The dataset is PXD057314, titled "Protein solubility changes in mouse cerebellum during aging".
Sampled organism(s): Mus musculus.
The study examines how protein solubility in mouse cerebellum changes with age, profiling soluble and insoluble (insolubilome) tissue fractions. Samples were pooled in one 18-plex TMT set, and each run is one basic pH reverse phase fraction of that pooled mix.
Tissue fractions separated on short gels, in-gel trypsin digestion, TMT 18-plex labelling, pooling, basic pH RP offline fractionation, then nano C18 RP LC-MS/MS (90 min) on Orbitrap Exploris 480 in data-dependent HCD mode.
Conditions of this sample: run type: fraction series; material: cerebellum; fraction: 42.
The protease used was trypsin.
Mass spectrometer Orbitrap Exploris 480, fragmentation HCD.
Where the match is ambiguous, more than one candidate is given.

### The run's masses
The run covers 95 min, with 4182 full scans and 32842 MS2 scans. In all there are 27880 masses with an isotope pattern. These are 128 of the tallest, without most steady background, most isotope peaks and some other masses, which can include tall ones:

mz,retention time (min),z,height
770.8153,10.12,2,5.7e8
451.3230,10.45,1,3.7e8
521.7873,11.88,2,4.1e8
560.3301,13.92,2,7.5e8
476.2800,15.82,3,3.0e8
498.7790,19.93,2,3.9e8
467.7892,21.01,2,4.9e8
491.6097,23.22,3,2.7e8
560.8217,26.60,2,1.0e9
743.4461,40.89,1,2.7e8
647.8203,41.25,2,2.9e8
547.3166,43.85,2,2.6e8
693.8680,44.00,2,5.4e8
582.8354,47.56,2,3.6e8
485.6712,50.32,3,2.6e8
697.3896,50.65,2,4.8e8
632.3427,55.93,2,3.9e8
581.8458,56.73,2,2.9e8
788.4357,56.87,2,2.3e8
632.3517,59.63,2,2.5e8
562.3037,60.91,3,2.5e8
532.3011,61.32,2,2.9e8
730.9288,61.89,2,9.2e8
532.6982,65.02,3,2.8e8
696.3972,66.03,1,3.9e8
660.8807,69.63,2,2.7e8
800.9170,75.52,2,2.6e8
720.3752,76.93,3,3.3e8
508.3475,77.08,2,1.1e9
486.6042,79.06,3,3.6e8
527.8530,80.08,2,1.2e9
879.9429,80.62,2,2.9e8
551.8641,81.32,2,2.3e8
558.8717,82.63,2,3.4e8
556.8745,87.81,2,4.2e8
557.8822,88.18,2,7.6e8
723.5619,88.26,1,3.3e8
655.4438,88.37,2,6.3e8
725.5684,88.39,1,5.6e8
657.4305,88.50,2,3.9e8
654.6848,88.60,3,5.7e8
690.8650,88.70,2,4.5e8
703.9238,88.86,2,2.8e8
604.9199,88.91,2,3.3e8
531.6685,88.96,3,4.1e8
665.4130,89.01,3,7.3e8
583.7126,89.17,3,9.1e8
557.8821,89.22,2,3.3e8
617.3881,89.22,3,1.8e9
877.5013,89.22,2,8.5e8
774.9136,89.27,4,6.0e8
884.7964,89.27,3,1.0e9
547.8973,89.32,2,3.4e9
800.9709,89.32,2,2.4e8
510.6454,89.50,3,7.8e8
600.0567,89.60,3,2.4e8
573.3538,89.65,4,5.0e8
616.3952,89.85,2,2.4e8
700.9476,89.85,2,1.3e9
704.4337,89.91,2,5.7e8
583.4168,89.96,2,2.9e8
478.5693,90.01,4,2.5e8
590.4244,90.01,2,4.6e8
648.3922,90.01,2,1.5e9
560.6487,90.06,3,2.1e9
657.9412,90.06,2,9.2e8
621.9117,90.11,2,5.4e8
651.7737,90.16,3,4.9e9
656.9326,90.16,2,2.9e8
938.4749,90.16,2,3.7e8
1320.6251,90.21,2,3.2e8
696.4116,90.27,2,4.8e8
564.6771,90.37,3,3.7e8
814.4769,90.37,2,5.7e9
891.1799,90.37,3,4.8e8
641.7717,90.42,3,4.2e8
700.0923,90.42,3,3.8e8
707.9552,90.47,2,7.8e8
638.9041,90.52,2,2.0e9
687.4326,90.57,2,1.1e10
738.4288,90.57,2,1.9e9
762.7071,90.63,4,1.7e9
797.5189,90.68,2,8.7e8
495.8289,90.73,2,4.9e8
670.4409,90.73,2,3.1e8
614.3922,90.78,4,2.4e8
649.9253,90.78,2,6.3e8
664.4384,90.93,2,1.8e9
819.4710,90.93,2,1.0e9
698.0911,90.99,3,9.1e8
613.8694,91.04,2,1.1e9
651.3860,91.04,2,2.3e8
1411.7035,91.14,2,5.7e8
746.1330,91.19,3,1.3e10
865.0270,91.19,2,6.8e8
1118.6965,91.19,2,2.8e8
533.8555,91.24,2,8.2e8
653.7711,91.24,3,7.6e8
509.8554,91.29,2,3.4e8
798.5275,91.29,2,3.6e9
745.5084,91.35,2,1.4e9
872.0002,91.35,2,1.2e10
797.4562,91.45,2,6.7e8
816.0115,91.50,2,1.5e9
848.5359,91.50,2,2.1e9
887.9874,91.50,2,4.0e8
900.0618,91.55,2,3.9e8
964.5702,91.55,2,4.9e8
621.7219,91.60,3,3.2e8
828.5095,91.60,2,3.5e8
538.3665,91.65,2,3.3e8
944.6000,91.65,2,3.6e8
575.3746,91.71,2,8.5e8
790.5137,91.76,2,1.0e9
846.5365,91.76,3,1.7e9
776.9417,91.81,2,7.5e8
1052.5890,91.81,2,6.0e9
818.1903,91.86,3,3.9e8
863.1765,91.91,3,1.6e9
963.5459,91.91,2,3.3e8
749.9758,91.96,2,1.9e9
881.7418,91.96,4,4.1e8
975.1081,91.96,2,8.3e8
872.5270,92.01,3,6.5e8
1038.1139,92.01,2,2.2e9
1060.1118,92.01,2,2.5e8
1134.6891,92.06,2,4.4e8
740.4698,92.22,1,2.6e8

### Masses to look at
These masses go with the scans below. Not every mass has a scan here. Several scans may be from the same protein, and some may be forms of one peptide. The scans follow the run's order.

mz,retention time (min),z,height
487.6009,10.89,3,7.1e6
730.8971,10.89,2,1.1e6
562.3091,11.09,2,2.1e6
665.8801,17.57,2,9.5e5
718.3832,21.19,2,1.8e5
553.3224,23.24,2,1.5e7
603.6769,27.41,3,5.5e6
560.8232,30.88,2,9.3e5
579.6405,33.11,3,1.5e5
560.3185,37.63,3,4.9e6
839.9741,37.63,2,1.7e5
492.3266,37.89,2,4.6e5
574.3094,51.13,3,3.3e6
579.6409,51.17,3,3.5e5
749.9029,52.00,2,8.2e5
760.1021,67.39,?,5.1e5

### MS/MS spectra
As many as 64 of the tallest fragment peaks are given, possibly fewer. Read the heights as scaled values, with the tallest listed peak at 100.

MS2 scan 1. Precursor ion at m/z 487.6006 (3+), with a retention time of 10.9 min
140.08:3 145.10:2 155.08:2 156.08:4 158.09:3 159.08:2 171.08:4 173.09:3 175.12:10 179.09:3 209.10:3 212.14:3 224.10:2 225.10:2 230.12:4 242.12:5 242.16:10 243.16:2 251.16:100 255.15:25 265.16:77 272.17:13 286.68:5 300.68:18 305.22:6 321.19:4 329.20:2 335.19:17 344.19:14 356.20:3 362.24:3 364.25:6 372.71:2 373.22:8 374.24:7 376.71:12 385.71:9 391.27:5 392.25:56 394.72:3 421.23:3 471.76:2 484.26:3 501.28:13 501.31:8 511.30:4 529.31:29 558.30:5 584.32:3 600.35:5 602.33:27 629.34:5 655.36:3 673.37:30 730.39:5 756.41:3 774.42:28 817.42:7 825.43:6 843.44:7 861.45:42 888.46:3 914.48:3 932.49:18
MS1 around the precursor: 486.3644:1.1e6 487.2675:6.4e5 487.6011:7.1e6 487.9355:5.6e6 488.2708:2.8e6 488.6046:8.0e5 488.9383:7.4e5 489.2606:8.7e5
Labelled peaks:
  175.12 y1 +R
  272.17 y2 +P
  373.22 y3 +T
  501.28 y4 +Q
  602.33 y5 +T
  673.37 y6 +A
  774.42 y7 +T
  861.45 y8 +S
  932.49 y9 +A
  392.25 b1 +(tmtpro)-S
  529.31 b2 +H
  265.16 b2 2+
  600.35 b3 +A
  300.68 b3 2+
  344.19 b4 2+ +S
  394.72 b5 2+ +T
  158.09 y1-NH3
  255.15 y2-NH3
  356.20 y3-NH3
  484.26 y4-NH3
  584.32 y5-H2O
  655.36 y6-H2O
  756.41 y7-H2O
  843.44 y8-H2O
  914.48 y9-H2O
  511.30 b2-H2O
  335.19 b4-H2O 2+
  385.71 b5-H2O 2+
  421.23 b6-H2O 2+
  471.76 b7-H2O 2+
  364.25 a1
  501.31 a2
  145.10 int(TA-CO)
  155.08 int(TA-H2O)
  159.08 int(AS)
  173.09 int(TA)
  209.10 int(HA)
  230.12 int(TQ)
  305.22 tag ion
Matches:
1) (tmtpro)-SHASTATQTPR (prob. 0.99)
Source protein: Centrosomal protein of 170 kDa protein B (Cep170b, Q80U49)

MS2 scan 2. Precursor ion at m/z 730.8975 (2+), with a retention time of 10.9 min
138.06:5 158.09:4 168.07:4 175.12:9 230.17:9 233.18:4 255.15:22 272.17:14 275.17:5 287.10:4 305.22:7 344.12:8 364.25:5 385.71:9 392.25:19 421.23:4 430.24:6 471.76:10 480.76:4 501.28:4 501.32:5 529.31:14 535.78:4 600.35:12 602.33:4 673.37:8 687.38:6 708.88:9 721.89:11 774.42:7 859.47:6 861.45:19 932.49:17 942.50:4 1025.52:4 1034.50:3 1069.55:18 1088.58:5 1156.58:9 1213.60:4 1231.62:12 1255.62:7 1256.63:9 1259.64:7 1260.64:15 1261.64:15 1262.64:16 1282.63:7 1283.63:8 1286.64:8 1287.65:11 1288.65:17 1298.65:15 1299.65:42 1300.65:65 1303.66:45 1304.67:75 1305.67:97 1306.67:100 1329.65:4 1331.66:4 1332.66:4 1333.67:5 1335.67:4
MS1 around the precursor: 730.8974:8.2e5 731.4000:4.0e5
Same neutral mass as scan 1, at another charge and at about the same time. Recurring here: that scan's y1, y2, y4, y5, y6, y7, y8 and y9.
Labelled peaks:
  175.12 y1 +R
  272.17 y2 +P
  501.28 y4 +QT
  602.33 y5 +T
  673.37 y6 +A
  774.42 y7 +T
  861.45 y8 +S
  932.49 y9 +A
  1069.55 y10 +H
  392.25 b1 +(tmtpro)-S
  529.31 b2 +H
  600.35 b3 +A
  687.38 b4 +S
  859.47 b6 +TA
  430.24 b6 2+
  480.76 b7 2+ +T
  1088.58 b8 +Q
  158.09 y1-NH3
  255.15 y2-NH3
  385.71 b5-H2O 2+
  421.23 b6-H2O 2+
  942.50 b7-H2O
  471.76 b7-H2O 2+
  535.78 b8-H2O 2+
  364.25 a1
  501.32 a2
  721.89 prec-H2O 2+
  305.22 tag ion
Matches:
1) (tmtpro)-SHASTATQTPR (prob. 0.99)
Source protein: Centrosomal protein of 170 kDa protein B (Cep170b, Q80U49)

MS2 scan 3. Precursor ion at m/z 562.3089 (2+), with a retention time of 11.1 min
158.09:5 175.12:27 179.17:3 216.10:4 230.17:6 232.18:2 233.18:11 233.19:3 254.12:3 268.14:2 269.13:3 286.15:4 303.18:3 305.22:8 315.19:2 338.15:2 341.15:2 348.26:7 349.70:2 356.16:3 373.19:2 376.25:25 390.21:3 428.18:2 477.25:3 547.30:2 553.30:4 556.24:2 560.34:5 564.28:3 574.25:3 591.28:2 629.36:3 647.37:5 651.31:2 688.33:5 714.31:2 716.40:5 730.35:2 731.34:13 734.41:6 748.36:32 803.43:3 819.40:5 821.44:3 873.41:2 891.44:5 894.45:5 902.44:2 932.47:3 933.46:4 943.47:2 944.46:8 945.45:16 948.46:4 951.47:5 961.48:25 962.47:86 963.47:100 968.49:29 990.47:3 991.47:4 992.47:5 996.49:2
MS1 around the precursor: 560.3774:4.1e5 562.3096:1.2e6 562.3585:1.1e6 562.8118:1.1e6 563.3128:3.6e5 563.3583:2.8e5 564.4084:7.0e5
Labelled peaks:
  175.12 y1 +R
  303.18 y2 +Q
  390.21 y3 +S
  477.25 y4 +S
  564.28 y5 +S
  651.31 y6 +S
  748.36 y7 +P
  376.25 b1 +(tmtpro)-A
  560.34 b3 +PS
  647.37 b4 +S
  734.41 b5 +S
  821.44 b6 +S
  158.09 y1-NH3
  286.15 y2-NH3
  373.19 y3-NH3
  730.35 y7-H2O
  731.34 y7-NH3
  629.36 b4-H2O
  716.40 b5-H2O
  803.43 b6-H2O
  932.47 b7-NH3
  348.26 a1
  553.30 prec-H2O 2+
  574.25 int(PSSSSQ)
  305.22 tag ion
Matches:
1) (tmtpro)-APSSSSQR (prob. 0.99)
Source protein: 116 kDa U5 small nuclear ribonucleoprotein component (Eftud2, O08810)

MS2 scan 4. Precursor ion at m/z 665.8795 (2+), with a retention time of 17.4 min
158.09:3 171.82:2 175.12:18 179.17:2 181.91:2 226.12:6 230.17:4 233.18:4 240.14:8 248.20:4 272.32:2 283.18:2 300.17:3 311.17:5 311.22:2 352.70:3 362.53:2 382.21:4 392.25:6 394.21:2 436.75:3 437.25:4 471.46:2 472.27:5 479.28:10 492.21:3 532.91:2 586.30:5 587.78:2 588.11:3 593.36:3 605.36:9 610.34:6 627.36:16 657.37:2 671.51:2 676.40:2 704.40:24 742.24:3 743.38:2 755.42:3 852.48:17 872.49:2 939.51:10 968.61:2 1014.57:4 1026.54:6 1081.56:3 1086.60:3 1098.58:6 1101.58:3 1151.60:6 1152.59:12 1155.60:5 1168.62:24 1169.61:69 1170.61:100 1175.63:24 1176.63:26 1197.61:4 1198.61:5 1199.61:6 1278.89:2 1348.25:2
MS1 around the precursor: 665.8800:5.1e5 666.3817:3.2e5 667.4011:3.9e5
Labelled peaks:
  175.12 y1 +R
  627.36 y7
  755.42 y8 +Q
  852.48 y9 +P
  939.51 y10 +S
  392.25 b1 +(tmtpro)-S
  479.28 b2 +S
  704.40 b4 +PQ
  872.49 b6 +PA
  1014.57 b8 +AA
  158.09 y1-NH3
  300.17 y3-NH3
  610.34 y7-NH3
  676.40 a4
  657.37 prec-NH3 2+
  240.14 int(PAA)
  311.17 int(PAAA)
  382.21 int(PAAAA)
  394.21 int(PQPA)
Matches:
1) (tmtpro)-SSPQPAAAAAR (prob. 0.99)
Source protein: RIKEN cDNA B630019K06 gene (B630019K06Rik, Q7TNS5)

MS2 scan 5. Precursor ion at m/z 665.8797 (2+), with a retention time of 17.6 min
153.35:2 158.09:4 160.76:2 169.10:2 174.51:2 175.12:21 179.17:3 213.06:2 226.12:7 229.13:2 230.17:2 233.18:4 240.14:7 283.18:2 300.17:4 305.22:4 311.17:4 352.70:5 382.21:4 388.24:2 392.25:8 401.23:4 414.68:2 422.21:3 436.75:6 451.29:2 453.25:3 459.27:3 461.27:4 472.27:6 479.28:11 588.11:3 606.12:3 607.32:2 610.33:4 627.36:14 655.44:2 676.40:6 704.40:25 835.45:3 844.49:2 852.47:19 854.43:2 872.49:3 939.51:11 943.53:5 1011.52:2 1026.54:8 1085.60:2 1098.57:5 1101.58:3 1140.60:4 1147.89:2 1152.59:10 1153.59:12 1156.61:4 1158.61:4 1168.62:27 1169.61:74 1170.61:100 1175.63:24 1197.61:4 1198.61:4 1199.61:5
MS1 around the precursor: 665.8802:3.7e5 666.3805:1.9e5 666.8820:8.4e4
Same precursor as scan 4 and at about the same time. The peaks in common include that scan's b1, b2, b4, b6, y1, y7, y9 and y10.
Labelled peaks:
  175.12 y1 +R
  388.24 y4 +AAA
  459.27 y5 +A
  627.36 y7 +PA
  852.47 y9 +PQ
  939.51 y10 +S
  392.25 b1 +(tmtpro)-S
  479.28 b2 +S
  704.40 b4 +PQ
  872.49 b6 +PA
  943.53 b7 +A
  1085.60 b9 +AA
  158.09 y1-NH3
  229.13 y2-NH3
  300.17 y3-NH3
  610.33 y7-NH3
  835.45 y9-NH3
  461.27 b2-H2O
  451.29 a2
  676.40 a4
  844.49 a6
  240.14 int(PAA)
  311.17 int(PAAA)
  382.21 int(PAAAA)
  453.25 int(PAAAAA)
  305.22 tag ion
Matches:
1) (tmtpro)-SSPQPAAAAAR (prob. 0.99)
Source protein: RIKEN cDNA B630019K06 gene (B630019K06Rik, Q7TNS5)

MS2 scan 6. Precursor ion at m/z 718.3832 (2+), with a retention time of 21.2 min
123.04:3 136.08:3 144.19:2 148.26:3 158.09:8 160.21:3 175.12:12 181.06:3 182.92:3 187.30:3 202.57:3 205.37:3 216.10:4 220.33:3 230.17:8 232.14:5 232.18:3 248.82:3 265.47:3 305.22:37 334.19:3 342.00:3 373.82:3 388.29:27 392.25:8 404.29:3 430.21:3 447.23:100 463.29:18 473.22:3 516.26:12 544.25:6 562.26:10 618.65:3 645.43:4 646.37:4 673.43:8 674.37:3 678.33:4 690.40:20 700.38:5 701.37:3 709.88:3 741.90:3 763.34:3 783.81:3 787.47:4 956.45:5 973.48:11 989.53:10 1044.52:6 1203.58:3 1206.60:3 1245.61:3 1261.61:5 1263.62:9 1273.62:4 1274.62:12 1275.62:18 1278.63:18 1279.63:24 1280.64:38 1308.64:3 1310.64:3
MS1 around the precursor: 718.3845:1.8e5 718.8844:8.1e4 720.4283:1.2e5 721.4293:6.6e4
Labelled peaks:
  175.12 y1 +R
  232.14 y2 +G
  447.23 y4 +SQ
  562.26 y5 +D
  763.34 y7 +NS
  973.48 y9 +PI
  1044.52 y10 +A
  392.25 b1 +(tmtpro)-S
  463.29 b2 +A
  673.43 b4 +PI
  787.47 b5 +N
  989.53 b7 +SD
  158.09 y1-NH3
  430.21 y4-NH3
  544.25 y5-H2O
  956.45 y9-NH3
  645.43 a4
  709.88 prec-NH3 2+
  216.10 int(SQ)
  305.22 tag ion
Matches:
1) (tmtpro)-SAPINSDSQGR (prob. 0.99)
Source protein: Phosphatidylinositol 5-phosphate 4-kinase type-2 beta (Pip4k2b, Q80XI4)

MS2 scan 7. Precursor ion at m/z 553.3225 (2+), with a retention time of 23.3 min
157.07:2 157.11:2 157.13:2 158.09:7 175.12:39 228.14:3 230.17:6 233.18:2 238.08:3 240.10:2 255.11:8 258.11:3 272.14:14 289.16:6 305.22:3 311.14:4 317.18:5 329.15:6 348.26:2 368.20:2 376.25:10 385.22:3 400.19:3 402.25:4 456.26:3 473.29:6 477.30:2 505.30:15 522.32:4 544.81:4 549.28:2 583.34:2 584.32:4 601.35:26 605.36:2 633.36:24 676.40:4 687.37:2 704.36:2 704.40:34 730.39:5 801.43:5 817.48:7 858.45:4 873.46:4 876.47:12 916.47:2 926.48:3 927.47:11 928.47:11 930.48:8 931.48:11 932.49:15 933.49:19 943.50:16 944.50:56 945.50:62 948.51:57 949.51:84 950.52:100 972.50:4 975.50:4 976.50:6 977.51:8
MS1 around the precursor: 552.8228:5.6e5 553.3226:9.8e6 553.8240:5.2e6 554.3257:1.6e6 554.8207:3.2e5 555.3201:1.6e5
Labelled peaks:
  175.12 y1 +R
  289.16 y2 +N
  402.25 y3 +L
  473.29 y4 +A
  601.35 y5 +Q
  730.39 y6 +E
  376.25 b1 +(tmtpro)-A
  505.30 b2 +E
  633.36 b3 +Q
  704.40 b4 +A
  817.48 b5 +L
  157.11 y1-H2O
  158.09 y1-NH3
  272.14 y2-NH3
  385.22 y3-NH3
  456.26 y4-NH3
  584.32 y5-NH3
  687.37 b4-NH3
  348.26 a1
  477.30 a2
  605.36 a3
  676.40 a4
  544.81 prec-NH3 2+
  311.14 int(EQA-H2O)
  329.15 int(EQA)
  305.22 tag ion
Matches:
1) (tmtpro)-AEQALNR (prob. 0.99)
Source protein: tRNA-dihydrouridine(47) synthase [NAD(P)(+)]-like (Dus3l, Q91XI1)

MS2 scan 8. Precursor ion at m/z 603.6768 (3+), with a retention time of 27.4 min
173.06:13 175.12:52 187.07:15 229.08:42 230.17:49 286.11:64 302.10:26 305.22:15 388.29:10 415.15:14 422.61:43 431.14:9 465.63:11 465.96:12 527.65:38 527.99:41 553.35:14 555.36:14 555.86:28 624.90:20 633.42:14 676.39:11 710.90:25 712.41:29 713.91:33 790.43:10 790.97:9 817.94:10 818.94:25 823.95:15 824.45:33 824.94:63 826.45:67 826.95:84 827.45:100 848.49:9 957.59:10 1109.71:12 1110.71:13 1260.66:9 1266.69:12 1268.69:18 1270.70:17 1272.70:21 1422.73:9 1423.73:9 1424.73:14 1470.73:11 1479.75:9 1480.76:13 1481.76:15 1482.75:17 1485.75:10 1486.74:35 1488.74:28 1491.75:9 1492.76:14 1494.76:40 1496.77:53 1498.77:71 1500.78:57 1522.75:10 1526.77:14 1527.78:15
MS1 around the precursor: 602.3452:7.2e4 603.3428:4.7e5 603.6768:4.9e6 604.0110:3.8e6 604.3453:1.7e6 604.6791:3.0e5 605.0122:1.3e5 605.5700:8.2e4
Labelled peaks:
  175.12 y1 +R
  633.42 y5 2+
  790.97 y8 2+ +GEE
  527.65 y8 3+
  848.49 y9 2+ +D
  229.08 b2 +(ac)-AD
  286.11 b3 +G
  415.15 b4 +E
  624.90 y5-NH3 2+
  305.22 tag ion
  527.99 y8 3+ iso1
Matches:
1) (ac)-ADGEEPEK(tmtpro)K(tmtpro)R (prob. 0.90)
Source protein: NEDD8-activating enzyme E1 catalytic subunit (Uba3, Q8C878)

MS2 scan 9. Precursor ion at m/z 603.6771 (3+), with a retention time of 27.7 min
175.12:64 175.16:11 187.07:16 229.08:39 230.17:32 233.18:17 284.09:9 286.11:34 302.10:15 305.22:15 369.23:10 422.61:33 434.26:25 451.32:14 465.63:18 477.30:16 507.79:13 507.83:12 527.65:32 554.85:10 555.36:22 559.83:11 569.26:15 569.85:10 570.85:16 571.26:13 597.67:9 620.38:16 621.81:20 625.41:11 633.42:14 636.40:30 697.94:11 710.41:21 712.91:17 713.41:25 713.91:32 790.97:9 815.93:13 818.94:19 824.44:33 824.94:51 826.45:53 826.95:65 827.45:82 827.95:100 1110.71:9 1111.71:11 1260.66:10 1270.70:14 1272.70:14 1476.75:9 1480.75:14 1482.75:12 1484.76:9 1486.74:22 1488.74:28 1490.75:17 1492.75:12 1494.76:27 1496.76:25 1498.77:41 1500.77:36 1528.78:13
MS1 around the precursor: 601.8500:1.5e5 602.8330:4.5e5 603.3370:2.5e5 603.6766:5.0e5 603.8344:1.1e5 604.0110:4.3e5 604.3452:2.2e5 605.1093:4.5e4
The same precursor as scan 8 and at about the same time. The peaks in common include that scan's b2, b3, y1, y5 2+, y8 2+ and y8 3+.
Labelled peaks:
  175.12 y1 +R
  633.42 y5 2+
  697.94 y6 2+ +E
  790.97 y8 2+ +GE
  527.65 y8 3+
  229.08 b2 +(ac)-AD
  286.11 b3 +G
  597.67 prec-H2O 3+
  305.22 tag ion
Matches:
1) (ac)-ADGEEPEK(tmtpro)K(tmtpro)R (prob. 0.90)
Source protein: NEDD8-activating enzyme E1 catalytic subunit (Uba3, Q8C878)

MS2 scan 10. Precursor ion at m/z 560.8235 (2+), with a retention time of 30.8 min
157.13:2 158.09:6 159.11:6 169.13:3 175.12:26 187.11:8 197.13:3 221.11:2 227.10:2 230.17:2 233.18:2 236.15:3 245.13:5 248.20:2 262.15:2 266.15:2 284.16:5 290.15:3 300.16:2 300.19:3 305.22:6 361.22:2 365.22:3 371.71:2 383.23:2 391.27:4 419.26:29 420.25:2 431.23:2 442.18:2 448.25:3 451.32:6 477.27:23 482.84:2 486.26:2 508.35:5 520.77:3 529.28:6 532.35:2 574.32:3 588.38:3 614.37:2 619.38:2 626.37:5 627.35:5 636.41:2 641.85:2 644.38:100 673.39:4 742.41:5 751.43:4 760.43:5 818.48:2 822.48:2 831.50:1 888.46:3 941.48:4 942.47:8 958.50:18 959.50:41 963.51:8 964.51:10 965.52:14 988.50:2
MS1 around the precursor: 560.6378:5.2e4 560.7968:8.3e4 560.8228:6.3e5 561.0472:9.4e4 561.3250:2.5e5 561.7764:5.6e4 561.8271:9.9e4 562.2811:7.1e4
Labelled peaks:
  175.12 y1 +R
  262.15 y2 +S
  361.22 y3 +V
  448.25 y4 +S
  644.38 y6 +PV
  477.27 b2 +(tmtpro)-GD
  574.32 b3 +P
  673.39 b4 +V
  760.43 b5 +S
  158.09 y1-NH3
  245.13 y2-NH3
  431.23 y4-NH3
  626.37 y6-H2O
  627.35 y6-NH3
  742.41 b5-H2O
  159.11 int(VS-CO)
  169.13 int(PV-CO)
  187.11 int(VS)
  197.13 int(PV)
  266.15 int(PVS-H2O)
  284.16 int(PVS)
  383.23 int(PVSV)
  305.22 tag ion
Matches:
1) (tmtpro)-GDPVSVSR (prob. 0.99)
Source protein: Protein-glutamine gamma-glutamyltransferase K (Tgm1, Q9JLF6)

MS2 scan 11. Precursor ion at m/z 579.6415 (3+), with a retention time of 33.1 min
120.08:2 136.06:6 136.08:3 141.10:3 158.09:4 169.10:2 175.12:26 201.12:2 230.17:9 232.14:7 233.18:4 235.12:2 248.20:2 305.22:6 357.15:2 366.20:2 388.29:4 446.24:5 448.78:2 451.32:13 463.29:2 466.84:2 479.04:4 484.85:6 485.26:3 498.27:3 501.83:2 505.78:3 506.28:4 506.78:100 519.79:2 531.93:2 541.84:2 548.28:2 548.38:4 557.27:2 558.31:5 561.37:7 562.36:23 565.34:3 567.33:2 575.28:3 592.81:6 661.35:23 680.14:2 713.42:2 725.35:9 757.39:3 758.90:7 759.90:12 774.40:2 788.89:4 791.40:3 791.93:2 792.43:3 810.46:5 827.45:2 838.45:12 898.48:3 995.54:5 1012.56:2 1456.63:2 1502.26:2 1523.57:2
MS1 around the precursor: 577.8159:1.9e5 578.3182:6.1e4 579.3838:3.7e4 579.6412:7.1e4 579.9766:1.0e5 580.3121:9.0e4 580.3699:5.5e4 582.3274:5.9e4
Labelled peaks:
  175.12 y1 +R
  446.24 y4 +AAE
  575.28 y5 +E
  366.20 y6 2+ +R
  1012.56 y9 +PAL
  506.78 y9 2+
  463.29 b2 +(tmtpro)-GT
  725.35 b4 +M(ox)D
  158.09 y1-NH3
  557.27 y5-H2O
  827.45 y7-NH3
  898.48 y8-NH3
  995.54 y9-NH3
  498.27 y9-NH3 2+
  661.35 b4-CH4SO
  558.31 prec-CH4SO 3+
  141.10 int(PA-CO)
  169.10 int(PA)
  567.33 int(PALRE)
  305.22 tag ion
Matches:
1) (tmtpro)-GTM(ox)DPALREAAER (prob. 0.99)
Source protein: Importin-7 (Ipo7, Q9EPL8)

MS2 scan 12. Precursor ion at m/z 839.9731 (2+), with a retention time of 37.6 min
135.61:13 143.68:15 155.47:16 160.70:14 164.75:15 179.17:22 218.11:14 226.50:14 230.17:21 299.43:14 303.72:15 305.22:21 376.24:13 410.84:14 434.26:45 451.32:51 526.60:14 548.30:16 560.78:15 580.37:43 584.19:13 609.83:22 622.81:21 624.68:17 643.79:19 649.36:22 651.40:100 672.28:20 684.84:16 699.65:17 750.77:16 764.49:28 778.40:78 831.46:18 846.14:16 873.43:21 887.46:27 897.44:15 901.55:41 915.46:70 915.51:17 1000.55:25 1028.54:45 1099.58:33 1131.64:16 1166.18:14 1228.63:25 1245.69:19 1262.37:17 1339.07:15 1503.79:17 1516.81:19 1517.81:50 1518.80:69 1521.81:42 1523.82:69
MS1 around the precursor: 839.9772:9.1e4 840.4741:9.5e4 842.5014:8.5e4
Labelled peaks:
  451.32 y1 +K(tmtpro)
  580.37 y2 +E
  651.40 y3 +A
  764.49 y4 +L
  901.55 y5 +H
  1131.64 y7 +TE
  1245.69 y8 +N
  434.26 b1 +(tmtpro)-E
  548.30 b2 +N
  649.36 b3 +T
  778.40 b4 +E
  915.46 b5 +H
  1028.54 b6 +L
  1099.58 b7 +A
  1228.63 b8 +E
  897.44 b5-H2O
  887.46 a5
  1000.55 a6
  831.46 prec-NH3 2+
  305.22 tag ion
Matches:
1) (tmtpro)-ENTEHLAEK(tmtpro) (prob. 0.99)
Source protein: Centrosomal protein of 170 kDa protein B (Cep170b, Q80U49)

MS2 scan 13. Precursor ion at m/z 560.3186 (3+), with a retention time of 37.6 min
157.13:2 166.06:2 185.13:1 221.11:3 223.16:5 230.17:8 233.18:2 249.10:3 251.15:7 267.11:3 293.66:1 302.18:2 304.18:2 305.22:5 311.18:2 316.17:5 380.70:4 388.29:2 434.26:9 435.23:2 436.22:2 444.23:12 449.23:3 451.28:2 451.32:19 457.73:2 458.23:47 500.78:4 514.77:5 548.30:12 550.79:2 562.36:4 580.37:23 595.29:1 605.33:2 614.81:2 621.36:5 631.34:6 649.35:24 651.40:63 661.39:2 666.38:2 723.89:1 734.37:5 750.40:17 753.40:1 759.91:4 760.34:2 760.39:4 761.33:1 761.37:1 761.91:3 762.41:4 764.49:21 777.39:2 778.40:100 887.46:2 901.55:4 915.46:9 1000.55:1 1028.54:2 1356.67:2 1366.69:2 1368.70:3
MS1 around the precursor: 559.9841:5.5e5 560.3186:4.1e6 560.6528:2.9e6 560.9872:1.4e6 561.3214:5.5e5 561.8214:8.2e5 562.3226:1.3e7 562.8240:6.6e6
Same neutral mass as scan 12, at another charge and at about the same time. The peaks in common include that scan's b4, b5, b6, y1, y2, y3, y4 and y5.
Labelled peaks:
  451.32 y1 +K(tmtpro)
  580.37 y2 +E
  651.40 y3 +A
  764.49 y4 +L
  901.55 y5 +H
  451.28 y5 2+
  434.26 b1 +(tmtpro)-E
  548.30 b2 +N
  649.35 b3 +T
  778.40 b4 +E
  915.46 b5 +H
  458.23 b5 2+
  1028.54 b6 +L
  514.77 b6 2+
  614.81 b8 2+ +AE
  562.36 y2-H2O
  631.34 b3-H2O
  760.39 b4-H2O
  761.37 b4-NH3
  449.23 b5-H2O 2+
  621.36 a3
  750.40 a4
  887.46 a5
  1000.55 a6
  157.13 int(LA-CO)
  185.13 int(LA)
  223.16 int(HL-CO)
  249.10 int(EH-H2O)
  251.15 int(HL)
  267.11 int(EH)
  305.22 tag ion
Matches:
1) (tmtpro)-ENTEHLAEK(tmtpro) (prob. 0.99)
Source protein: Centrosomal protein of 170 kDa protein B (Cep170b, Q80U49)

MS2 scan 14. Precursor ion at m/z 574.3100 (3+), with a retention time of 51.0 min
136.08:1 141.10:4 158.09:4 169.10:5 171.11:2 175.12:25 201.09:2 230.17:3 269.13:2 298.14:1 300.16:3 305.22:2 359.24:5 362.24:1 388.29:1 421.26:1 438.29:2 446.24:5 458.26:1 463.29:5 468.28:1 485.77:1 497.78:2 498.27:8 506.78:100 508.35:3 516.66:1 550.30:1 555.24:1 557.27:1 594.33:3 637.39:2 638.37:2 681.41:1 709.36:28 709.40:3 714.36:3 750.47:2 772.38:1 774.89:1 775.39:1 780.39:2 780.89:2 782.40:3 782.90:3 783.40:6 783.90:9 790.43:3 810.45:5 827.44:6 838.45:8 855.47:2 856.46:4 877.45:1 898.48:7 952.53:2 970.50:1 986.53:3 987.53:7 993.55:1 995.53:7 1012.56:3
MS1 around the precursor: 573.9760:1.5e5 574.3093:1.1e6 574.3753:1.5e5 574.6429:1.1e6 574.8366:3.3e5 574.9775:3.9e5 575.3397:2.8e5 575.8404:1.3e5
Against scan 11, the neutral mass is about 15.99 Da lighter. Shared peaks include scan 11's b2, y1, y4, y9 and y9 2+. Moved by the same mass: scan 11's b4 to 709.36.
Labelled peaks:
  175.12 y1 +R
  446.24 y4 +AAE
  458.26 y8 2+
  1012.56 y9 +P
  506.78 y9 2+
  362.24 b1 +(tmtpro)-G
  463.29 b2 +T
  594.33 b3 +M
  709.36 b4 +D
  877.45 b6 +PA
  158.09 y1-NH3
  557.27 y5-H2O
  714.36 y6-NH3
  827.44 y7-NH3
  898.48 y8-NH3
  995.53 y9-NH3
  497.78 y9-H2O 2+
  498.27 y9-NH3 2+
  141.10 int(PA-CO)
  169.10 int(PA)
  201.09 int(EA)
  438.29 int(PALR)
  638.37 int(PALREA)
  305.22 tag ion
Matches:
1) (tmtpro)-GTMDPALREAAER (prob. 0.99)
Source protein: Importin-7 (Ipo7, Q9EPL8)

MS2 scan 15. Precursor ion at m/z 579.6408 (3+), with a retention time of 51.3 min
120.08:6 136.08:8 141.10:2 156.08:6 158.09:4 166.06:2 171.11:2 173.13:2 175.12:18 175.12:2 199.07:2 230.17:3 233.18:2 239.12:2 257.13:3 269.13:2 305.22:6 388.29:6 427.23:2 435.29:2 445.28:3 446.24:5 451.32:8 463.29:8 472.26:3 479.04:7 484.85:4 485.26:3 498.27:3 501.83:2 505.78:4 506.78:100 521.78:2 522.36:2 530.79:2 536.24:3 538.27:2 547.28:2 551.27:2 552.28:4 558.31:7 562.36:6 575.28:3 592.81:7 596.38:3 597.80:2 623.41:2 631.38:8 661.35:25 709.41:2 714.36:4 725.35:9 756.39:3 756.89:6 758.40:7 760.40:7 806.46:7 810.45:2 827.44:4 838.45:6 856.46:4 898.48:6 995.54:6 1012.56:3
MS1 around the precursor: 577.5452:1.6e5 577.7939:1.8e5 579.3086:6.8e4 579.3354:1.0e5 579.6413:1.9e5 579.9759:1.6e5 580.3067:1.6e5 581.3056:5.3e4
The same precursor as scan 11, but 18 min later. Shared peaks include that scan's b2, b4, y1, y4, y5, y9 and y9 2+.
Labelled peaks:
  175.12 y1 +R
  446.24 y4 +AAE
  575.28 y5 +E
  1012.56 y9
  506.78 y9 2+
  463.29 b2 +(tmtpro)-GT
  725.35 b4 +M(ox)D
  158.09 y1-NH3
  714.36 y6-NH3
  827.44 y7-NH3
  898.48 y8-NH3
  995.54 y9-NH3
  498.27 y9-NH3 2+
  445.28 b2-H2O
  661.35 b4-CH4SO
  435.29 a2
  558.31 prec-CH4SO 3+
  305.22 tag ion
Matches:
1) (tmtpro)-GTM(ox)DPALREAAER (prob. 0.90)
Source protein: Importin-7 (Ipo7, Q9EPL8)

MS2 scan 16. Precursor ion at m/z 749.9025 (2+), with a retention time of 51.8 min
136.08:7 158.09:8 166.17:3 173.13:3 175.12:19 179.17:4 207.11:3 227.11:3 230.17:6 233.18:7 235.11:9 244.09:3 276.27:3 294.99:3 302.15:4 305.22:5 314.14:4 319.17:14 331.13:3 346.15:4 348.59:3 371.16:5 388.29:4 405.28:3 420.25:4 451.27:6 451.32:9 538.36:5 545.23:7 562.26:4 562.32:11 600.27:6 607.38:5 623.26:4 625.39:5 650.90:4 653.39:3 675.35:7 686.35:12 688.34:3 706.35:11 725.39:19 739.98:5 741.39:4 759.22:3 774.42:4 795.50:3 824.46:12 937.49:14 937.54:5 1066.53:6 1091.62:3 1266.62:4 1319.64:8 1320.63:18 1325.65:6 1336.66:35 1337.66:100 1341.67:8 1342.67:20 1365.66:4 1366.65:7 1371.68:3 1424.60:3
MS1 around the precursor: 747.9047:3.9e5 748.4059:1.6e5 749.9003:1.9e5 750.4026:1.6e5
Labelled peaks:
  175.12 y1 +R
  319.17 y3 +SG
  562.26 y5 +NE
  675.35 y6 +L
  774.42 y7 +V
  937.49 y8 +Y
  1066.53 y9 +E
  562.32 b2 +(tmtpro)-QE
  725.39 b3 +Y
  824.46 b4 +V
  937.54 b5 +L
  158.09 y1-NH3
  302.15 y3-NH3
  545.23 y5-NH3
  405.28 a1
  741.39 prec-NH3 2+
  331.13 int(NES)
  136.08 imm. Y
  305.22 tag ion
Matches:
1) (tmtpro)-QEYVLNESGR (prob. 0.99)
Source protein: Protein-glutamine gamma-glutamyltransferase K (Tgm1, Q9JLF6)

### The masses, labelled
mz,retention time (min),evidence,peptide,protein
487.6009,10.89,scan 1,(tmtpro)-SHASTATQTPR,Cep170b
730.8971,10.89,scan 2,(tmtpro)-SHASTATQTPR,Cep170b
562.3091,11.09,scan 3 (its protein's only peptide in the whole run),(tmtpro)-APSSSSQR,Eftud2 (rests on one peptide)
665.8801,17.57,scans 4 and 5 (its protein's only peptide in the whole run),(tmtpro)-SSPQPAAAAAR,RIKEN cDNA B630019K06 gene (Q7TNS5) (rests on one peptide)
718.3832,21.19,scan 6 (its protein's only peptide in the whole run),(tmtpro)-SAPINSDSQGR,Pip4k2b (rests on one peptide)
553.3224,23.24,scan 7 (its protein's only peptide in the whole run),(tmtpro)-AEQALNR,Dus3l (rests on one peptide)
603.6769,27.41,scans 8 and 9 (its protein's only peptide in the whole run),(ac)-ADGEEPEK(tmtpro)K(tmtpro)R,Uba3 (rests on one peptide)
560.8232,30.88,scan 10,(tmtpro)-GDPVSVSR,Tgm1
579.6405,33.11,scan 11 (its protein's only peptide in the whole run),(tmtpro)-GTM(ox)DPALREAAER,Ipo7 (rests on one peptide)
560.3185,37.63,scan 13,(tmtpro)-ENTEHLAEK(tmtpro),Cep170b
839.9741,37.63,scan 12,(tmtpro)-ENTEHLAEK(tmtpro),Cep170b
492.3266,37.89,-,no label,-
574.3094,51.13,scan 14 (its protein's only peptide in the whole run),(tmtpro)-GTMDPALREAAER,Ipo7 (rests on one peptide)
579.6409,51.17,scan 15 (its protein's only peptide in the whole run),(tmtpro)-GTM(ox)DPALREAAER,Ipo7 (rests on one peptide)
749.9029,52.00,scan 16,(tmtpro)-QEYVLNESGR,Tgm1
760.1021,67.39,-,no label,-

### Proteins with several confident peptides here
- Scans 1, 2, 12 and 13: 2 peptides of Centrosomal protein of 170 kDa protein B (Cep170b, Q80U49). These scans cover residues 1264-1274 and 1434-1442 of its 1574 residues.
- Scans 10 and 16: 2 peptides of Protein-glutamine gamma-glutamyltransferase K (Tgm1, Q9JLF6). These scans cover residues 264-273 and 315-322 of its 815 residues.